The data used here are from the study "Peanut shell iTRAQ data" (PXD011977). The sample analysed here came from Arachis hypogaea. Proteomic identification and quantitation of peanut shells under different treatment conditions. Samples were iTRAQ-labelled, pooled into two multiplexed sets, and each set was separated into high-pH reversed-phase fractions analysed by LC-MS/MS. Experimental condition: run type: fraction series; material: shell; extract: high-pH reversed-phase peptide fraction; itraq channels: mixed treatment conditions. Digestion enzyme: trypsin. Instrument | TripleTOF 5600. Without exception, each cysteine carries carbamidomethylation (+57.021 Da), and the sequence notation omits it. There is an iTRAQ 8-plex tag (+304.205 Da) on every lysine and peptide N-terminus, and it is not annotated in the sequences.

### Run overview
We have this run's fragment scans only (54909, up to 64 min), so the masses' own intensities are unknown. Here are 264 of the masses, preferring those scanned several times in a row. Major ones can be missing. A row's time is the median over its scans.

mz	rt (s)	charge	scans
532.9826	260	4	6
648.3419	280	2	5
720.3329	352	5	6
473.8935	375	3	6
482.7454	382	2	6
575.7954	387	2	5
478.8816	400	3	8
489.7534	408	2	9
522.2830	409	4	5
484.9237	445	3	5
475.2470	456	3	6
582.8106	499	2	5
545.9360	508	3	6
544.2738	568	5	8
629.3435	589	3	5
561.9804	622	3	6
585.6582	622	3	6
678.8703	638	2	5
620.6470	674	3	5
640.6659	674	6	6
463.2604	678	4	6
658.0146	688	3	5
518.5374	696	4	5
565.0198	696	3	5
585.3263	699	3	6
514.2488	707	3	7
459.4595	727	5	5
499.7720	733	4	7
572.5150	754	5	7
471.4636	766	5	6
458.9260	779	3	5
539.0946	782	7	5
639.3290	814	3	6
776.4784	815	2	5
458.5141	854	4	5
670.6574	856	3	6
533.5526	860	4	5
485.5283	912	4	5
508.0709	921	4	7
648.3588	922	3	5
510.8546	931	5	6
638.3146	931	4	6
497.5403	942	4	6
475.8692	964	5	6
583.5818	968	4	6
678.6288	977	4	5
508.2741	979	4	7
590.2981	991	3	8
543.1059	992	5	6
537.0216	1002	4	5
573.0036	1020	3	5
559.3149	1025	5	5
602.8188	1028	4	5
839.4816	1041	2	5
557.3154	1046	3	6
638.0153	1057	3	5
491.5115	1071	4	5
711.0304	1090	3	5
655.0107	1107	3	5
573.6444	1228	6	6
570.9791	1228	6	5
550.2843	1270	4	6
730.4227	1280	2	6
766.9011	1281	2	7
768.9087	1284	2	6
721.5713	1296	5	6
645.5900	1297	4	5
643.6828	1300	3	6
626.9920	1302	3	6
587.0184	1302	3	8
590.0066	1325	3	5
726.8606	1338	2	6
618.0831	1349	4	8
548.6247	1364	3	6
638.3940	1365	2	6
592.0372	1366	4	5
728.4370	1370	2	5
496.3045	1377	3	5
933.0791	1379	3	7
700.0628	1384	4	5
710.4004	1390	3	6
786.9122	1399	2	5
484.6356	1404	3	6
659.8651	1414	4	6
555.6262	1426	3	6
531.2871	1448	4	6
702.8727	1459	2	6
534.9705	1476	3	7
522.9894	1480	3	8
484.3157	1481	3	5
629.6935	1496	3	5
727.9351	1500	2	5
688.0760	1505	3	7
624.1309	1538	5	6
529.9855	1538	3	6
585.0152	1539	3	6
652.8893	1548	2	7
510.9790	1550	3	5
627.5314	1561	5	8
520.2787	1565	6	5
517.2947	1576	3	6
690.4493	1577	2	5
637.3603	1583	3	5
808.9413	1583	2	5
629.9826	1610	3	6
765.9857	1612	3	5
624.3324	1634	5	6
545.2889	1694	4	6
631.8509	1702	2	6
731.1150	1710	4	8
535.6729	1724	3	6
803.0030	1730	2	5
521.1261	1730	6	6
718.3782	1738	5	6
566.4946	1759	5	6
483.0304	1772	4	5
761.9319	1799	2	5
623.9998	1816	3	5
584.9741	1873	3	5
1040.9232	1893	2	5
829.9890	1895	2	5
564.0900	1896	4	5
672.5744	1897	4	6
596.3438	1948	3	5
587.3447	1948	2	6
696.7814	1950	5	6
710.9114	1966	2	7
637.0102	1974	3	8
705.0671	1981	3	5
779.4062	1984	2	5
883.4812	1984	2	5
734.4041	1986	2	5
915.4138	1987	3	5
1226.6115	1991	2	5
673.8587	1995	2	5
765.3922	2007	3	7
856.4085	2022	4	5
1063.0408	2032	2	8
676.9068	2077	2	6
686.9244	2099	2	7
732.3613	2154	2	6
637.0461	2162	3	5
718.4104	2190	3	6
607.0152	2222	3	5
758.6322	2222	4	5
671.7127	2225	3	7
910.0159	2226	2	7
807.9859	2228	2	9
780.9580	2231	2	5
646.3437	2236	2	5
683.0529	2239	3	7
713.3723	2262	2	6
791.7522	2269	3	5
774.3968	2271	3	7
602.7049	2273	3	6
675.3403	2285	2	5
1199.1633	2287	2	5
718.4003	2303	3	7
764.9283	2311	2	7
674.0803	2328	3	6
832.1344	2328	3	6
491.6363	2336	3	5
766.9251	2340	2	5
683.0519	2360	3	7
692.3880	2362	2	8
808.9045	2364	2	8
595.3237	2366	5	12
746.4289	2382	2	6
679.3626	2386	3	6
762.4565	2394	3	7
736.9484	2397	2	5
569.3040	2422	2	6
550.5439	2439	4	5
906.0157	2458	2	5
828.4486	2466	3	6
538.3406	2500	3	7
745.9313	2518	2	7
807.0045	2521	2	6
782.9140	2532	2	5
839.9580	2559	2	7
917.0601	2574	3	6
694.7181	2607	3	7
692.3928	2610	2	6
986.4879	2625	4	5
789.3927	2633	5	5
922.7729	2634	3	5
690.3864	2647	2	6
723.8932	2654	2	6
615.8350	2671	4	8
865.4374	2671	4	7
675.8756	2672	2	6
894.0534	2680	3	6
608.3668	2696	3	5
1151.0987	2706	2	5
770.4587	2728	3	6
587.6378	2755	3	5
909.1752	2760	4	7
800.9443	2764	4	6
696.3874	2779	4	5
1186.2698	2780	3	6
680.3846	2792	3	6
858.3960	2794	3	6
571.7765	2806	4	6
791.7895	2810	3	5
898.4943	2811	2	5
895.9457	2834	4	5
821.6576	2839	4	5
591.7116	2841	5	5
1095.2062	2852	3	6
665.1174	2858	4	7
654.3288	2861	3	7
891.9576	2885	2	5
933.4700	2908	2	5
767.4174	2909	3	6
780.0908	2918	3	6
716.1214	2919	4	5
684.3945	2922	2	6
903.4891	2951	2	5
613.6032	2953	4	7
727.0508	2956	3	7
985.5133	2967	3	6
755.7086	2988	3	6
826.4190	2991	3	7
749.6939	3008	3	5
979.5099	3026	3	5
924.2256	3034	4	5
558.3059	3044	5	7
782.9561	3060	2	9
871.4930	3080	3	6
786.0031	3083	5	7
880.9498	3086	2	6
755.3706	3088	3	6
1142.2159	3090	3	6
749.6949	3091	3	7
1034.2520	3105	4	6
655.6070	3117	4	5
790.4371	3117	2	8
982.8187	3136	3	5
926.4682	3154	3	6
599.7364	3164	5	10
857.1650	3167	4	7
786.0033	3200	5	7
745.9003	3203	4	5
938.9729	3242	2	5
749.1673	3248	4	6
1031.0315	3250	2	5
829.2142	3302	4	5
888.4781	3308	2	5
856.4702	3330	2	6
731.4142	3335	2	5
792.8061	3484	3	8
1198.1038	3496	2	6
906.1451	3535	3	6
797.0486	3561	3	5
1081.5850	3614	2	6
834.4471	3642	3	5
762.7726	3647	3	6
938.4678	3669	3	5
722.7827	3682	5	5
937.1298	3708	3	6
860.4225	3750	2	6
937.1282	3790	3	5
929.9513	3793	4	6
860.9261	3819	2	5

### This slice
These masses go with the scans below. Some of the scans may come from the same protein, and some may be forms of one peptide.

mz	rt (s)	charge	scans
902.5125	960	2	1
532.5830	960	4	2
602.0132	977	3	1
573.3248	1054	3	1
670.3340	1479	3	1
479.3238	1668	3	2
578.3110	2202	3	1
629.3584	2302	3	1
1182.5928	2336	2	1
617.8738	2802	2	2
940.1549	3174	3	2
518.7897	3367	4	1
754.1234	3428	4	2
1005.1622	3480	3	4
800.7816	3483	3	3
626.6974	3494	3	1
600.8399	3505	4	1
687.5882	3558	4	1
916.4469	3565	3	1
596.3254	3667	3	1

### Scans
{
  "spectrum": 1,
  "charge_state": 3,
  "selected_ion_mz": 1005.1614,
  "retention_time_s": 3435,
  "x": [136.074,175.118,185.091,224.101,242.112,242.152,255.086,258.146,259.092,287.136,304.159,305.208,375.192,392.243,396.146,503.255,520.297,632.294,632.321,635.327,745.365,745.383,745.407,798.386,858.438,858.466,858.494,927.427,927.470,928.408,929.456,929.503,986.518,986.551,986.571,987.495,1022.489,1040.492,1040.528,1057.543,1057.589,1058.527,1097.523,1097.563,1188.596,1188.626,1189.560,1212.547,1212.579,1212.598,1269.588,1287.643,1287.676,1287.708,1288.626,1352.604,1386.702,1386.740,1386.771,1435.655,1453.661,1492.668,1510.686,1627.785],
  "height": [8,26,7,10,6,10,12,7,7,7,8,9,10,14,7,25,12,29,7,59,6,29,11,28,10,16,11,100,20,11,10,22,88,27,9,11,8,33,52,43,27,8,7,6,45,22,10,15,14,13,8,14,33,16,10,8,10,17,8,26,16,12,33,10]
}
Top hit: SQDYEIGDGTTGVVVMAGALLEQAER [secure, 99%]
Protein: T-complex protein 1 subunit epsilon (Ahy_B10g101769, A0A444X0C6)
Peak assignments:
175.118  y1+ +R
304.159  y2+ +E
375.192  y3+ +A
503.255  y4+ +Q
632.294  y5+ +E
745.383  y6+ +L
858.466  y7+ +L
929.503  y8+ +A
986.518  y9+ +G
1057.543  y10+ +A
1188.596  y11+ +M
1287.676  y12+ +V
1386.740  y13+ +V
987.495  y20++
392.243  b1+ +S
520.297  b2+ +Q
635.327  b3+ +D
798.386  b4+ +Y
927.427  b5+ +E
1040.528  b6+ +I
1097.523  b7+ +G
1212.579  b8+ +D
1269.588  b9+ +G
1627.785  b13+
287.136  y2-NH3+
1022.489  b6-H2O+
1352.604  b10-H2O+
1453.661  b11-H2O+
1510.686  b12-H2O+
136.074  imm Y
305.208  intact tag

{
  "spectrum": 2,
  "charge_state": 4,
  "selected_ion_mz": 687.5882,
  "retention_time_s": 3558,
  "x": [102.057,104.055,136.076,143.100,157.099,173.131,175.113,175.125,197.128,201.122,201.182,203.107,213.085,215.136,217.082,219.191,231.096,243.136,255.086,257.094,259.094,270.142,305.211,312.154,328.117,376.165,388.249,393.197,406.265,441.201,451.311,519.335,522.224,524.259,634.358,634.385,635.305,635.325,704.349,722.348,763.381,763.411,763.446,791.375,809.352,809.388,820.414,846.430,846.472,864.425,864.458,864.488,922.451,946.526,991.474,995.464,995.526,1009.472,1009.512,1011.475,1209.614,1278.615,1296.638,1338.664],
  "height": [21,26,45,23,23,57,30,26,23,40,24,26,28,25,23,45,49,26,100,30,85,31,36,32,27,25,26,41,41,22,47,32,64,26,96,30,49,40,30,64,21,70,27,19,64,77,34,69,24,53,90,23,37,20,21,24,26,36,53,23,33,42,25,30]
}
Top hit: TLDETMATEIESLSLSSLESMR [secure, 99%]
Protein: VHS domain-containing protein (Ahy_B04g071339, A0A444ZKI5)
Peak assignments:
393.197  y3+ +SMR
522.224  y4+ +E
635.325  y5+ +L
722.348  y6+ +S
809.388  y7+ +S
922.451  y8+ +L
1009.512  y9+ +S
1209.614  y11+ +SL
1338.664  y12+ +E
406.265  b1+ +T
519.335  b2+ +L
763.411  b4+ +DE
864.458  b5+ +T
1296.638  b9+
376.165  y3-NH3+
704.349  y6-H2O+
791.375  y7-H2O+
991.474  y9-H2O+
1278.615  b9-H2O+
102.057  imm E
104.055  imm M
305.211  intact tag

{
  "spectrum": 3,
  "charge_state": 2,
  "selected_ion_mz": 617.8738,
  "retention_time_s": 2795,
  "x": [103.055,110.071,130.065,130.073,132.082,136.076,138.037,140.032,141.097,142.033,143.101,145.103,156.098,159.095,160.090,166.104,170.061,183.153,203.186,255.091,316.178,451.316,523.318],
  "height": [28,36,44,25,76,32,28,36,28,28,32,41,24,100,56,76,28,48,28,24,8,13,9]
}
Top hit: unknown

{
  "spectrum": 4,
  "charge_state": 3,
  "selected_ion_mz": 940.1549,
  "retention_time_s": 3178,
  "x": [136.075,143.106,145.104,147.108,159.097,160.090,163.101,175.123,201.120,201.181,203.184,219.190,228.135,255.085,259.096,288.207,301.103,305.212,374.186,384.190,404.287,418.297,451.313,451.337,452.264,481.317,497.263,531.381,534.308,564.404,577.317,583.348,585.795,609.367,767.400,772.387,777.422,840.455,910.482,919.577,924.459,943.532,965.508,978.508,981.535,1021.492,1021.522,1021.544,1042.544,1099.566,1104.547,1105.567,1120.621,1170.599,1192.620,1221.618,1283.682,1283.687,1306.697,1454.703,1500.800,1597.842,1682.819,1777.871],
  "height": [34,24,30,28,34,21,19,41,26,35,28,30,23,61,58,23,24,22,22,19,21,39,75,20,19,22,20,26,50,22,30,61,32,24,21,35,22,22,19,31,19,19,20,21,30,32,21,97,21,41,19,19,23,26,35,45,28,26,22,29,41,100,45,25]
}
Top hit: TQPENFTVPPPWVPFPSTVAFR [probable, 90%]
Protein: Glycosyltransferase (Ahy_B03g062857, A0A444ZVQ8)
Peak assignments:
777.422  y7+
1021.544  y9+ +PF
1120.621  y10+ +V
1306.697  y11+ +W
1500.800  y13+ +PP
1597.842  y14+ +P
1021.522  b6+
1221.618  b8+ +TV
840.455  y15-NH3++
1104.547  b7-H2O+
305.212  intact tag

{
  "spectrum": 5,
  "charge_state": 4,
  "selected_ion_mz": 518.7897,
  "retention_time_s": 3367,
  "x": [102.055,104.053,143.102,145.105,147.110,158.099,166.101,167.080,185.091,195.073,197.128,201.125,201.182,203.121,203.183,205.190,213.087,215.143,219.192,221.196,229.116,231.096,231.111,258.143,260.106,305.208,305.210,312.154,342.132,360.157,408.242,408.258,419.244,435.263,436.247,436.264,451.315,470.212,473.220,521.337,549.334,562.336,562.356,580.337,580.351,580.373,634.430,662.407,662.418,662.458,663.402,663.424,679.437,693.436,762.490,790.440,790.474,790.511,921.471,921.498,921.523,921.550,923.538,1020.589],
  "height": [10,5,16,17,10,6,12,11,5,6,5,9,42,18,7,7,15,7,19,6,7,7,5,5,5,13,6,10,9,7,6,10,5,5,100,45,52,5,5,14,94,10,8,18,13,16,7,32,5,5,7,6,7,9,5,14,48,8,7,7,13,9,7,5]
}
Top hit: MLIQMVETELEK [secure, 99%]
Protein: Pyrophosphate--fructose 6-phosphate 1-phosphotransferase subunit beta (PFP-BETA, A0A445EL27)
Peak assignments:
451.315  y1+ +K
580.351  y2+ +E
693.436  y3+ +L
923.538  y5+ +TE
436.247  b1+ +M
549.334  b2+ +L
662.418  b3+ +I
790.474  b4+ +Q
921.523  b5+ +M
1020.589  b6+ +V
562.356  y2-H2O+
408.258  a1+
521.337  a2+
634.430  a3+
213.087  int. ET-H2O
229.116  int. VE
231.096  int. ET
260.106  int. QM
360.157  int. MVE
473.220  int. ETEL
102.055  imm E
104.053  imm M
305.210  intact tag

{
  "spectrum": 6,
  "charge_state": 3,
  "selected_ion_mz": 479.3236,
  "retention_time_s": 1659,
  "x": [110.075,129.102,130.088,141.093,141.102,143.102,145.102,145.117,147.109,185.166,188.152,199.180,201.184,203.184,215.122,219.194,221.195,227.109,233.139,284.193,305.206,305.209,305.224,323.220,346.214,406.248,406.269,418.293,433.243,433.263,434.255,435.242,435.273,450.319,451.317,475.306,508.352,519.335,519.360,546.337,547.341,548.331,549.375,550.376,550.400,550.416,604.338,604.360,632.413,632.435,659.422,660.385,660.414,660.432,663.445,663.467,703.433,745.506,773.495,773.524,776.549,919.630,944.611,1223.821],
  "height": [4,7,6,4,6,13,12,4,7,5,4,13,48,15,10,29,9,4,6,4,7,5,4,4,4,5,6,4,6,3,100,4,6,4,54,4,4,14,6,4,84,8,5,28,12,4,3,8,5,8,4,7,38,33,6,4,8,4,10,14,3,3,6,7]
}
Top hit: ELIIIVK [probable, 95%]
Protein: Coatomer subunit alpha (Ahy_A09g042704, A0A445BGN3)
Peak assignments:
451.317  y1+ +K
550.376  y2+ +V
663.467  y3+ +I
776.549  y4+ +I
434.255  b1+ +E
547.341  b2+ +L
660.432  b3+ +I
773.495  b4+ +I
519.335  a2+
632.435  a3+
745.506  a4+
305.209  intact tag

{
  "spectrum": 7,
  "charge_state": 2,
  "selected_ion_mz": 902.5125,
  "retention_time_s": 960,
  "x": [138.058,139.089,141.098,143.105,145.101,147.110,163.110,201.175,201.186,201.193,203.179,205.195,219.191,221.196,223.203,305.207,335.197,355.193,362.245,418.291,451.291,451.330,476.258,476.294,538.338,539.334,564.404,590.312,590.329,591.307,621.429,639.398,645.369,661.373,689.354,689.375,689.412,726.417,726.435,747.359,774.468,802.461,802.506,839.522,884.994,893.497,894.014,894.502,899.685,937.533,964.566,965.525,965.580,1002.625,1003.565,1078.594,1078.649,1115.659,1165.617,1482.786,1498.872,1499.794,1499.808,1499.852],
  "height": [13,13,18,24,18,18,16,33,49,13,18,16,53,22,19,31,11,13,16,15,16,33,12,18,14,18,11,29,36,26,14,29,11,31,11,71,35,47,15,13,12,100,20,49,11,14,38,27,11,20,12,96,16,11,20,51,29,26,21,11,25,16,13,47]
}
Top hit: GNNVLYISTSK [secure, 99%]
Protein: Sm domain-containing protein (Ahy_A07g031891, A0A445C5C0)
Peak assignments:
538.338  y2+ +SK
639.398  y3+ +T
726.435  y4+ +S
839.522  y5+ +I
1115.659  y7+ +LY
590.312  b3+ +GNN
689.375  b4+ +V
802.461  b5+ +L
965.525  b6+ +Y
1078.594  b7+ +I
774.468  a5+
937.533  a6+
893.497  prec-H2O++
894.014  prec-NH3++

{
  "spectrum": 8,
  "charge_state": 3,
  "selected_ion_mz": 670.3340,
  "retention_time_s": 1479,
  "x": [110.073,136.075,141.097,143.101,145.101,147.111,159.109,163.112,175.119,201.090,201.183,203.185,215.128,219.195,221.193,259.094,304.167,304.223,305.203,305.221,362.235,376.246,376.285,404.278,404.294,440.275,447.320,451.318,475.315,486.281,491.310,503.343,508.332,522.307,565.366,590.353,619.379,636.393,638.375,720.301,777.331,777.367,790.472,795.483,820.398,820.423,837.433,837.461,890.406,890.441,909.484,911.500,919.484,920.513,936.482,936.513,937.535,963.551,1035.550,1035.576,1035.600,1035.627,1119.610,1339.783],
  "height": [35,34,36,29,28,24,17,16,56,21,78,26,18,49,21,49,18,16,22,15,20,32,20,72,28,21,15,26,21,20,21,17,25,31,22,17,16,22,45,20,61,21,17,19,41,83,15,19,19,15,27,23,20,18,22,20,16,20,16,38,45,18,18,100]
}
Top hit: VSVDDVAELGSAEEER [probable, 90%]
Protein: G-patch domain-containing protein (DS421_19g644850, A0A6B9V783)
Peak assignments:
175.119  y1+ +R
304.167  y2+ +E
720.301  y6+
777.331  y7+ +G
890.406  y8+ +L
404.278  b1+ +V
491.310  b2+ +S
820.423  b5+ +VDD
919.484  b6+ +V
376.285  a1+

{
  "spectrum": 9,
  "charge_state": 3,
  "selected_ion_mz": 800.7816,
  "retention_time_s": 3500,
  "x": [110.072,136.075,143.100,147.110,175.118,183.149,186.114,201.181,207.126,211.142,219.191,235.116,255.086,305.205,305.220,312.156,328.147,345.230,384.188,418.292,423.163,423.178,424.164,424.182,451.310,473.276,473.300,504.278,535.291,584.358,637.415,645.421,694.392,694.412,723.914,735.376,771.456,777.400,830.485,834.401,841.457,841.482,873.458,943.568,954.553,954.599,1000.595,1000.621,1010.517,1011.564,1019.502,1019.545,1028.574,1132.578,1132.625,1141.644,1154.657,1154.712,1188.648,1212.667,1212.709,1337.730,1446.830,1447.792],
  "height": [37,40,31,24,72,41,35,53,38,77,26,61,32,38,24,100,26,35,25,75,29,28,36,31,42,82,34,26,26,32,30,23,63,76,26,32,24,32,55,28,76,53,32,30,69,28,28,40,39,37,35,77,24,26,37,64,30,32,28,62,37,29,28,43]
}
Top hit: LFEFLPHAIQEQLLLER [secure, 99%]
Protein: Pyrophosphate--fructose 6-phosphate 1-phosphotransferase subunit beta (PFP-BETA, A0A445EL27)
Peak assignments:
175.118  y1+ +R
1028.574  y8+
1141.644  y9+ +I
1212.709  y10+ +A
1446.830  y12+ +PH
723.914  y12++
418.292  b1+ +L
694.412  b3+ +FE
841.482  b4+ +F
954.553  b5+ +L
1011.564  y8-NH3+
771.456  y13-H2O++
110.072  imm H

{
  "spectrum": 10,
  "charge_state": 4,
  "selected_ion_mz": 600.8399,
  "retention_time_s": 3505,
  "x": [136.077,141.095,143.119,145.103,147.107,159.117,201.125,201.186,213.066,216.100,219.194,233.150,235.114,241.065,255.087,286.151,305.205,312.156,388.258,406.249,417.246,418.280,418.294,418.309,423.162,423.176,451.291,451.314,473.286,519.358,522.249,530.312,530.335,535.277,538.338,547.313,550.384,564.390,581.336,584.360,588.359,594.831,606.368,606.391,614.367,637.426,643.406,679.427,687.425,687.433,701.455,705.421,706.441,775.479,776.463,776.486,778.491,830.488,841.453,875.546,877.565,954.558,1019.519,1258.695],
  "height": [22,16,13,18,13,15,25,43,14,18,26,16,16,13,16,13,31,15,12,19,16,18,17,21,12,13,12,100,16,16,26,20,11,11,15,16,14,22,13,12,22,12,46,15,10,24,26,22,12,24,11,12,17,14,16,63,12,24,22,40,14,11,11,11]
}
Top hit: LFEFLPHAIQEQLLLER [probable, 90%]
Protein: Pyrophosphate--fructose 6-phosphate 1-phosphotransferase subunit beta (PFP-BETA, A0A445EL27)
Peak assignments:
417.246  y3+ +LER
530.335  y4+ +L
643.406  y5+ +L
418.294  b1+ +L
954.558  b5+
594.831  b7++ +PH
286.151  y2-H2O+
Likely interfering peptide: TLSVAVINESGDINTIADVVDLK, charge 5, m/z 599.74; its peaks: y1+ 451.314, y3+ 679.427, y4+ 778.491, b6+ 875.546, y5+ 877.565

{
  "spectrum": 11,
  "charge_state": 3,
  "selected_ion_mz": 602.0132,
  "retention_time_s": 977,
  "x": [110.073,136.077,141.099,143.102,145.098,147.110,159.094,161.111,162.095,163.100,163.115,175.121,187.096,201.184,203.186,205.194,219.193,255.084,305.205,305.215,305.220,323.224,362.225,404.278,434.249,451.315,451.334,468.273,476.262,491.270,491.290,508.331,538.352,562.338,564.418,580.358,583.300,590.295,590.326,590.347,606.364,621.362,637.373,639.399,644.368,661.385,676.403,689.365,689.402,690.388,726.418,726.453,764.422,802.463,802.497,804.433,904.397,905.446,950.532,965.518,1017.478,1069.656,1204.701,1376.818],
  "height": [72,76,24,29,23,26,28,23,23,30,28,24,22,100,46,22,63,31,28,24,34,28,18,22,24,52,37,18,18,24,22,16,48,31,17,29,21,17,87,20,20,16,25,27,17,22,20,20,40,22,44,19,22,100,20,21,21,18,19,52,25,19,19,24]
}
The same neutral mass as scan 7, in a different charge state and at about the same time. Shared peaks include that scan's b3+, b5+, b6+, y3+ and y4+.
Top hit: GNNVLYISTSK [secure, 99%]
Protein: Sm domain-containing protein (Ahy_A07g031891, A0A445C5C0)
Peak assignments:
451.315  y1+ +K
538.352  y2+ +S
639.399  y3+ +T
726.418  y4+ +S
590.326  b3+ +GNN
689.402  b4+ +V
802.463  b5+ +L
965.518  b6+ +Y
136.077  imm Y

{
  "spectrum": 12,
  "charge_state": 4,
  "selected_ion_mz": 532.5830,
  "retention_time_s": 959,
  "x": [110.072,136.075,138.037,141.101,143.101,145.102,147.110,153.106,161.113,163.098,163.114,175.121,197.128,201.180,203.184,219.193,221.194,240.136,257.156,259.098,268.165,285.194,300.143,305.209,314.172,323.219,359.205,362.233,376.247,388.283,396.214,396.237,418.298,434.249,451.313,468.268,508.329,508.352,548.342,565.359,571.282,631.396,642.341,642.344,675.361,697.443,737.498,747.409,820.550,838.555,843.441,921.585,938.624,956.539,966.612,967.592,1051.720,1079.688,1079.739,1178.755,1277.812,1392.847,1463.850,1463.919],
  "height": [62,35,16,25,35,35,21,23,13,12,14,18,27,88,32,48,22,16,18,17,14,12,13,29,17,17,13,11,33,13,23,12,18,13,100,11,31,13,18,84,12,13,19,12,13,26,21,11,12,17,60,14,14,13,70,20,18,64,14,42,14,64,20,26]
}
Top hit: KTQLVVDAVNK [secure, 99%]
Protein: Uncharacterized protein (Ahy_A03g011278, A0A445DQ94)
Peak assignments:
451.313  y1+ +K
565.359  y2+ +N
737.498  b1+ +K
838.555  b2+ +T
966.612  b3+ +Q
1079.688  b4+ +L
1178.755  b5+ +V
1277.812  b6+ +V
1392.847  b7+ +D
1463.919  b8+ +A
548.342  y2-NH3+
820.550  b2-H2O+
938.624  a3+
305.209  intact tag

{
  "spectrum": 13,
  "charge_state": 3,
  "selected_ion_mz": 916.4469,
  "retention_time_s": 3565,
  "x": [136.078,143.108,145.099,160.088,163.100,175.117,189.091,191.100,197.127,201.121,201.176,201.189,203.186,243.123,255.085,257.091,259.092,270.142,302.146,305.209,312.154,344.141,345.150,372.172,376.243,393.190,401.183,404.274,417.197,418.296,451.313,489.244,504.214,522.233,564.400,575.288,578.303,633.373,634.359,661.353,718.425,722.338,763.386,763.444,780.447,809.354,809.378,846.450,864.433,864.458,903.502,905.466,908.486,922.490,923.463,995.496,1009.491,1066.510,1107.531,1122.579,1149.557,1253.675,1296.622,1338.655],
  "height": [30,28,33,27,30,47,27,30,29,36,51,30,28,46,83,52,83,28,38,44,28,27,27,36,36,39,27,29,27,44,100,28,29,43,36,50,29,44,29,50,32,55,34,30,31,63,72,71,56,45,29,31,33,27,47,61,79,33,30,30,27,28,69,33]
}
The same neutral mass as scan 2, at another charge and at about the same time. Shared peaks include scan 2's b5+, b9+, y3+, y4+, y7+, y9+ and y12+.
Top hit: TLDETMATEIESLSLSSLESMR [secure, 98%]
Protein: VHS domain-containing protein (Ahy_B04g071339, A0A444ZKI5)
Peak assignments:
175.117  y1+ +R
393.190  y3+ +SM
522.233  y4+ +E
809.378  y7+ +SSL
1009.491  y9+ +SL
1122.579  y10+ +L
1338.655  y12+ +ES
864.458  b5+
995.496  b6+ +M
1296.622  b9+ +ATE
846.450  b5-H2O+
1149.557  b8-H2O+
372.172  int. EIE
417.197  int. ESLS
305.209  intact tag

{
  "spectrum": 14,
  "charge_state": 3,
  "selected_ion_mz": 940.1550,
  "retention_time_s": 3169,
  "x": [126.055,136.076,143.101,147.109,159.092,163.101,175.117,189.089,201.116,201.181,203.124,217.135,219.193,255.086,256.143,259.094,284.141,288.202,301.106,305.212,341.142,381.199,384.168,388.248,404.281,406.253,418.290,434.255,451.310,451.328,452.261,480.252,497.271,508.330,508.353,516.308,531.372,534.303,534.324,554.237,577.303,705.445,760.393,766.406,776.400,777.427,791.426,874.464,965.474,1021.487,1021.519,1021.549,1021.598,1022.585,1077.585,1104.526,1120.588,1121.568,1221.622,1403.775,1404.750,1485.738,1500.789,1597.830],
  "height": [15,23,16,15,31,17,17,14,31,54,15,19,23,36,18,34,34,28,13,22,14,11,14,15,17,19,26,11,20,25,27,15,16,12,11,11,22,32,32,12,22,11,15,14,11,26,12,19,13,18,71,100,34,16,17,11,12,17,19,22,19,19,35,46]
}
Same precursor as scan 4 and at about the same time. Recurring here: scan 4's b6+, b8+, y7+, y9+, y13+ and y14+.
Top hit: TQPENFTVPPPWVPFPSTVAFR [probable, 90%]
Protein: Glycosyltransferase (Ahy_B03g062857, A0A444ZVQ8)
Peak assignments:
175.117  y1+ +R
777.427  y7+
1021.549  y9+ +PF
1120.588  y10+ +V
1403.775  y12+ +PW
1500.789  y13+ +P
1597.830  y14+ +P
406.253  b1+ +T
534.324  b2+ +Q
874.464  b5+ +PEN
1021.519  b6+ +F
1221.622  b8+ +TV
760.393  y7-NH3+
516.308  b2-H2O+
341.142  int. PEN
159.092  imm W
305.212  intact tag

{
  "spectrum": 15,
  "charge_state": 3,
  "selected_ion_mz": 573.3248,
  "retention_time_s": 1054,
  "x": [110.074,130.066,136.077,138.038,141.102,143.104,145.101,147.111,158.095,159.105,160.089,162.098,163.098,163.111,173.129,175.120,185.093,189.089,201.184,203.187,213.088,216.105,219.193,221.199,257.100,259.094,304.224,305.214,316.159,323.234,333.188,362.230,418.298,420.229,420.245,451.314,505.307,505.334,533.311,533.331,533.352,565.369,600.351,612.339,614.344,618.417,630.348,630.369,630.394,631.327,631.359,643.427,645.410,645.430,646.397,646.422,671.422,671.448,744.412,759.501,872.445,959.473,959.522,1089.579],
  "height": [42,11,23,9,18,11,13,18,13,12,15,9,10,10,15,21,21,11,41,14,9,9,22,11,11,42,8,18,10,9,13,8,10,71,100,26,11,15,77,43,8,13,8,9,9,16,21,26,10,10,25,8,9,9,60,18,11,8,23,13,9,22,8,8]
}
Top hit: DIIISQNPSISAR [secure, 99%]
Protein: Alpha/beta hydrolase fold-3 domain-containing protein (Ahy_A05g025002, A0A445D803)
Peak assignments:
175.120  y1+ +R
333.188  y3+ +SA
533.311  y5+ +SI
630.348  y6+ +P
744.412  y7+ +N
872.445  y8+ +Q
959.473  y9+ +S
420.245  b1+ +D
533.331  b2+ +I
646.397  b3+ +I
759.501  b4+ +I
158.095  y1-NH3+
316.159  y3-NH3+
612.339  y6-H2O+
505.334  a2+
618.417  a3+
305.214  intact tag

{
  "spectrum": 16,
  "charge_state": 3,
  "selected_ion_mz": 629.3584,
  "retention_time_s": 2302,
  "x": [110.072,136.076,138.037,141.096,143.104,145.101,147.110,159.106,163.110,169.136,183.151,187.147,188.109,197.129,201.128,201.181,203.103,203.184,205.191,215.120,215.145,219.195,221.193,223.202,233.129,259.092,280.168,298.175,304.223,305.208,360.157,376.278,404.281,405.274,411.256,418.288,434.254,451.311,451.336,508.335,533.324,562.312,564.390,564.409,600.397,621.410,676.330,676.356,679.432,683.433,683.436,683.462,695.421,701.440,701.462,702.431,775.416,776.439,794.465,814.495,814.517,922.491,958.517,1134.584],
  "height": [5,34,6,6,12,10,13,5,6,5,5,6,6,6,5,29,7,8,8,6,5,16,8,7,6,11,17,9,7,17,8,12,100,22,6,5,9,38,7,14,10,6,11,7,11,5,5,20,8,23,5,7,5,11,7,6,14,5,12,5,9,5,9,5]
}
Top hit: EQNVFETLIGK [secure, 99%]
Protein: T-complex protein 1 subunit epsilon (Ahy_B10g101769, A0A444X0C6)
Peak assignments:
451.311  y1+ +K
508.335  y2+ +G
418.288  y5++ +TLI
434.254  b1+ +E
562.312  b2+ +Q
676.356  b3+ +N
775.416  b4+ +V
922.491  b5+ +F
1134.584  b7-H2O+

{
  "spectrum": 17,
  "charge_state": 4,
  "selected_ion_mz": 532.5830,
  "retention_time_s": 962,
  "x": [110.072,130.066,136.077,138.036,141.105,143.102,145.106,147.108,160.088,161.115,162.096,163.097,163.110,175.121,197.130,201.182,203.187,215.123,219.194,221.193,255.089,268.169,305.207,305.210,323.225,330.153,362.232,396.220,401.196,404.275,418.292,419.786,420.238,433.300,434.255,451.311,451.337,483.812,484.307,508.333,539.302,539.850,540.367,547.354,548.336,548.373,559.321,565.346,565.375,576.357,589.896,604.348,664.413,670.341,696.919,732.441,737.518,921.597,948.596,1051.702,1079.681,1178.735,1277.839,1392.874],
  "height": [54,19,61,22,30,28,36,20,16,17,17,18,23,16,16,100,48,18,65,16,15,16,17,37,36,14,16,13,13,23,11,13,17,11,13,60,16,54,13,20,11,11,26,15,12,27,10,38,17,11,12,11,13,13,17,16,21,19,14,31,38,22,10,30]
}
The same precursor as scan 12 and at about the same time. The peaks in common include that scan's b6+, b7+ and y1+.
Top hit: KTQLVVDAVNK [probable, 90%]
Protein: Uncharacterized protein (Ahy_A03g011278, A0A445DQ94)
Peak assignments:
451.311  y1+ +K
737.518  b1+ +K
419.786  b2++ +T
483.812  b3++ +Q
589.896  b5++ +LV
1277.839  b6+ +V
1392.874  b7+ +D
547.354  y2-H2O+
548.336  y2-NH3+
948.596  b3-H2O+

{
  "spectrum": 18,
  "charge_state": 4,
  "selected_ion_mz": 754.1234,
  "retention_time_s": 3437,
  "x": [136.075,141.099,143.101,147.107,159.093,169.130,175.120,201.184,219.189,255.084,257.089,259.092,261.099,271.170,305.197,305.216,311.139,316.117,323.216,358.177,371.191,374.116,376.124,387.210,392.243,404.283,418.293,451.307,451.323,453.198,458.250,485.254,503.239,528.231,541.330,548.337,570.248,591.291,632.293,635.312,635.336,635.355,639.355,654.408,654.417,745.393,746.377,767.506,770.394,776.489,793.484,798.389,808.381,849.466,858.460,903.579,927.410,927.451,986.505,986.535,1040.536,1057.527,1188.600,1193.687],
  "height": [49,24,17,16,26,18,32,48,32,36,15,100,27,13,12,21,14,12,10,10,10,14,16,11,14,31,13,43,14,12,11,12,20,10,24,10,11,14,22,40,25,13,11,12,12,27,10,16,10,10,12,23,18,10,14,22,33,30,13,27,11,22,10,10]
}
Same neutral mass as scan 1, at another charge and at about the same time. Shared peaks include scan 1's b4+, b6+, y1+, y5+, y6+, y7+, y9+ and y11+.
Top hit: SQDYEIGDGTTGVVVMAGALLEQAER [probable, 90%]
Protein: T-complex protein 1 subunit epsilon (Ahy_B10g101769, A0A444X0C6)
Peak assignments:
175.120  y1+ +R
632.293  y5+
745.393  y6+ +L
858.460  y7+ +L
986.535  y9+ +GA
1188.600  y11+ +MA
392.243  b1+ +S
635.336  b3+ +QD
798.389  b4+ +Y
927.451  b5+ +E
1040.536  b6+ +I
358.177  y3-NH3+
485.254  y4-H2O+
136.075  imm Y
305.216  intact tag

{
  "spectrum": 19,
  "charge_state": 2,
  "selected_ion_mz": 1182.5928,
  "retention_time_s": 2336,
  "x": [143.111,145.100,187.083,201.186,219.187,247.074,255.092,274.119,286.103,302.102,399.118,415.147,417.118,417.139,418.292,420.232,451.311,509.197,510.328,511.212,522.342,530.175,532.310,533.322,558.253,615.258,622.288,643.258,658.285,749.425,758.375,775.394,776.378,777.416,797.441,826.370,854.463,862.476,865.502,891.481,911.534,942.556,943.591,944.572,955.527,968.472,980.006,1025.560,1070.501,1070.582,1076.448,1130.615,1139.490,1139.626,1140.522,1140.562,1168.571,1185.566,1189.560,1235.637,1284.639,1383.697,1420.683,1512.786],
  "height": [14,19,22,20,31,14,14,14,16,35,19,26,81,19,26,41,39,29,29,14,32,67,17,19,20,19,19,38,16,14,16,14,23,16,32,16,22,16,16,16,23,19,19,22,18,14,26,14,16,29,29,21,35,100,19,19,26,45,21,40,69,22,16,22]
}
Top hit: no peptide assigned

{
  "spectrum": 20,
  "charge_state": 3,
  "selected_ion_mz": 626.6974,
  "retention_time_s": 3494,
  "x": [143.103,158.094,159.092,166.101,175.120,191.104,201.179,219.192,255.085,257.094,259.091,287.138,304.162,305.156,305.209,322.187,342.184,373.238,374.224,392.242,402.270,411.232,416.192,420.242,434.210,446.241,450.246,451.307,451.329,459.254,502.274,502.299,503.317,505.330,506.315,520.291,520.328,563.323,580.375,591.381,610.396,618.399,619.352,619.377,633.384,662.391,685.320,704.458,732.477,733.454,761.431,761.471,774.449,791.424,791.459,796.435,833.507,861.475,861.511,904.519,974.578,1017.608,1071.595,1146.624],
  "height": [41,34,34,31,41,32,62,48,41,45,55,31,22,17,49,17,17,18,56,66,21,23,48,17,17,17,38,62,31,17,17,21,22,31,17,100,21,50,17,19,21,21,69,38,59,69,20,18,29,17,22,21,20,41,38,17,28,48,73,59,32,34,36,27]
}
Top hit: SQVLELLEVIQFR [secure, 99%]
Protein: Nuclear pore complex protein NUP205 (Ahy_A08g040763, A0A445C0L4)
Peak assignments:
175.120  y1+ +R
322.187  y2+ +F
450.246  y3+ +Q
563.323  y4+ +I
662.391  y5+ +V
904.519  y7+ +LE
1017.608  y8+ +L
392.242  b1+ +S
619.377  b3+ +QV
861.511  b5+ +LE
974.578  b6+ +L
158.094  y1-NH3+
305.156  y2-NH3+
502.299  b2-H2O+
591.381  a3+
833.507  a5+

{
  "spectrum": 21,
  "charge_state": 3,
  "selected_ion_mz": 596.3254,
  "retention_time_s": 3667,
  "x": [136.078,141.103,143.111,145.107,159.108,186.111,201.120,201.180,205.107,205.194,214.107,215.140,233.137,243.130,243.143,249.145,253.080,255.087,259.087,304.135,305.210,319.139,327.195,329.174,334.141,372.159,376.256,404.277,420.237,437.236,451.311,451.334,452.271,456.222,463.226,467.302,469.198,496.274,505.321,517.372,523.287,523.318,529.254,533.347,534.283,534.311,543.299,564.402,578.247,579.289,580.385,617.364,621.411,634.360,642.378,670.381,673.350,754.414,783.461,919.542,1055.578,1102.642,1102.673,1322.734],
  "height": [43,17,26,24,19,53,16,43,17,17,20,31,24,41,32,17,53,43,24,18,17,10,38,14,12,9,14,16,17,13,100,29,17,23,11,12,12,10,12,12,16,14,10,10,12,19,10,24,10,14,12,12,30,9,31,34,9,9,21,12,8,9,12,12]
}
Top hit: not identified

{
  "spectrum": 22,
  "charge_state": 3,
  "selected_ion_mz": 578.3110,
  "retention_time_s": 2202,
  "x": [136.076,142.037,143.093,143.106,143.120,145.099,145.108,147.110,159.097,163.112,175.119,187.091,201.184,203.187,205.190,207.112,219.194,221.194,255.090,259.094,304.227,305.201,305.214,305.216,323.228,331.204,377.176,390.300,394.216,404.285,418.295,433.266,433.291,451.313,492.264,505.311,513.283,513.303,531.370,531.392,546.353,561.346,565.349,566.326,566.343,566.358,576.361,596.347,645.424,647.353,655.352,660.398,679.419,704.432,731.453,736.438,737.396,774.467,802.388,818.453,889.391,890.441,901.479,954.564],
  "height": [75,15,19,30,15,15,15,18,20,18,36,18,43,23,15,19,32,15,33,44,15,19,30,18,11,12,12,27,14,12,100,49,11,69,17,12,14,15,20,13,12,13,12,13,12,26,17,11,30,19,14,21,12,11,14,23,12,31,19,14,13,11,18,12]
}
Top hit: QLNALSFYMVSR [secure, 99%]
Protein: 3-hydroxyisobutyryl-CoA hydrolase (Ahy_A09g045894, A0A445BND1)
Peak assignments:
175.119  y1+ +R
492.264  y4+ +MVS
802.388  y6+ +FY
433.266  b1+ +Q
546.353  b2+ +L
660.398  b3+ +N
136.076  imm Y
305.214  intact tag

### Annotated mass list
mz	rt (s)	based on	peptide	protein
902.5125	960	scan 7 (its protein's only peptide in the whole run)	GNNVLYISTSK	Sm domain-containing protein (A0A445C5C0) (rests on one peptide)
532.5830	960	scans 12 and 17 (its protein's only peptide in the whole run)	KTQLVVDAVNK	Uncharacterized protein (A0A445DQ94) (rests on one peptide)
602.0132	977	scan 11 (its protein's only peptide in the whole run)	GNNVLYISTSK	Sm domain-containing protein (A0A445C5C0) (rests on one peptide)
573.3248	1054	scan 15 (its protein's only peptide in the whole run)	DIIISQNPSISAR	Alpha/beta hydrolase fold-3 domain-containing protein (A0A445D803) (rests on one peptide)
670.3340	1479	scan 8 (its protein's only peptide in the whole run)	VSVDDVAELGSAEEER	G-patch domain-containing protein (A0A6B9V783) (rests on one peptide)
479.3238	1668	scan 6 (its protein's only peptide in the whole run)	ELIIIVK	Coatomer subunit alpha (A0A445BGN3) (rests on one peptide)
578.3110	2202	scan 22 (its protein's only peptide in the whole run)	QLNALSFYMVSR	3-hydroxyisobutyryl-CoA hydrolase (A0A445BND1) (rests on one peptide)
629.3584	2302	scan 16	EQNVFETLIGK	T-complex protein 1 subunit epsilon (A0A444X0C6)
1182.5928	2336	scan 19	unknown	-
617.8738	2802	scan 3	unknown	-
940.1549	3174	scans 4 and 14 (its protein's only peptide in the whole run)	TQPENFTVPPPWVPFPSTVAFR	Glycosyltransferase (A0A444ZVQ8) (rests on one peptide)
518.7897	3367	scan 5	MLIQMVETELEK	PFP-BETA
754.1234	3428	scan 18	SQDYEIGDGTTGVVVMAGALLEQAER	T-complex protein 1 subunit epsilon (A0A444X0C6)
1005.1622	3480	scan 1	SQDYEIGDGTTGVVVMAGALLEQAER	T-complex protein 1 subunit epsilon (A0A444X0C6)
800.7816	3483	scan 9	LFEFLPHAIQEQLLLER	PFP-BETA
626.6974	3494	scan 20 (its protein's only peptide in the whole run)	SQVLELLEVIQFR	Nuclear pore complex protein NUP205 (A0A445C0L4) (rests on one peptide)
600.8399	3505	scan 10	LFEFLPHAIQEQLLLER	PFP-BETA
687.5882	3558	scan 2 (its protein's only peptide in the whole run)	TLDETMATEIESLSLSSLESMR	VHS domain-containing protein (A0A444ZKI5) (rests on one peptide)
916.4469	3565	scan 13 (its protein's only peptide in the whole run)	TLDETMATEIESLSLSSLESMR	VHS domain-containing protein (A0A444ZKI5) (rests on one peptide)
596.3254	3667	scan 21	unknown	-

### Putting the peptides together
- Scans 1, 16 and 18: 2 peptides of T-complex protein 1 subunit epsilon (Ahy_B10g101769, A0A444X0C6). These scans cover residues 93-118 and 555-565 of its 591 residues.
- Scans 5, 9 and 10: 2 peptides of Pyrophosphate--fructose 6-phosphate 1-phosphotransferase subunit beta (PFP-BETA, A0A445EL27). These scans cover residues 378-394 and 410-421 of its 568 residues.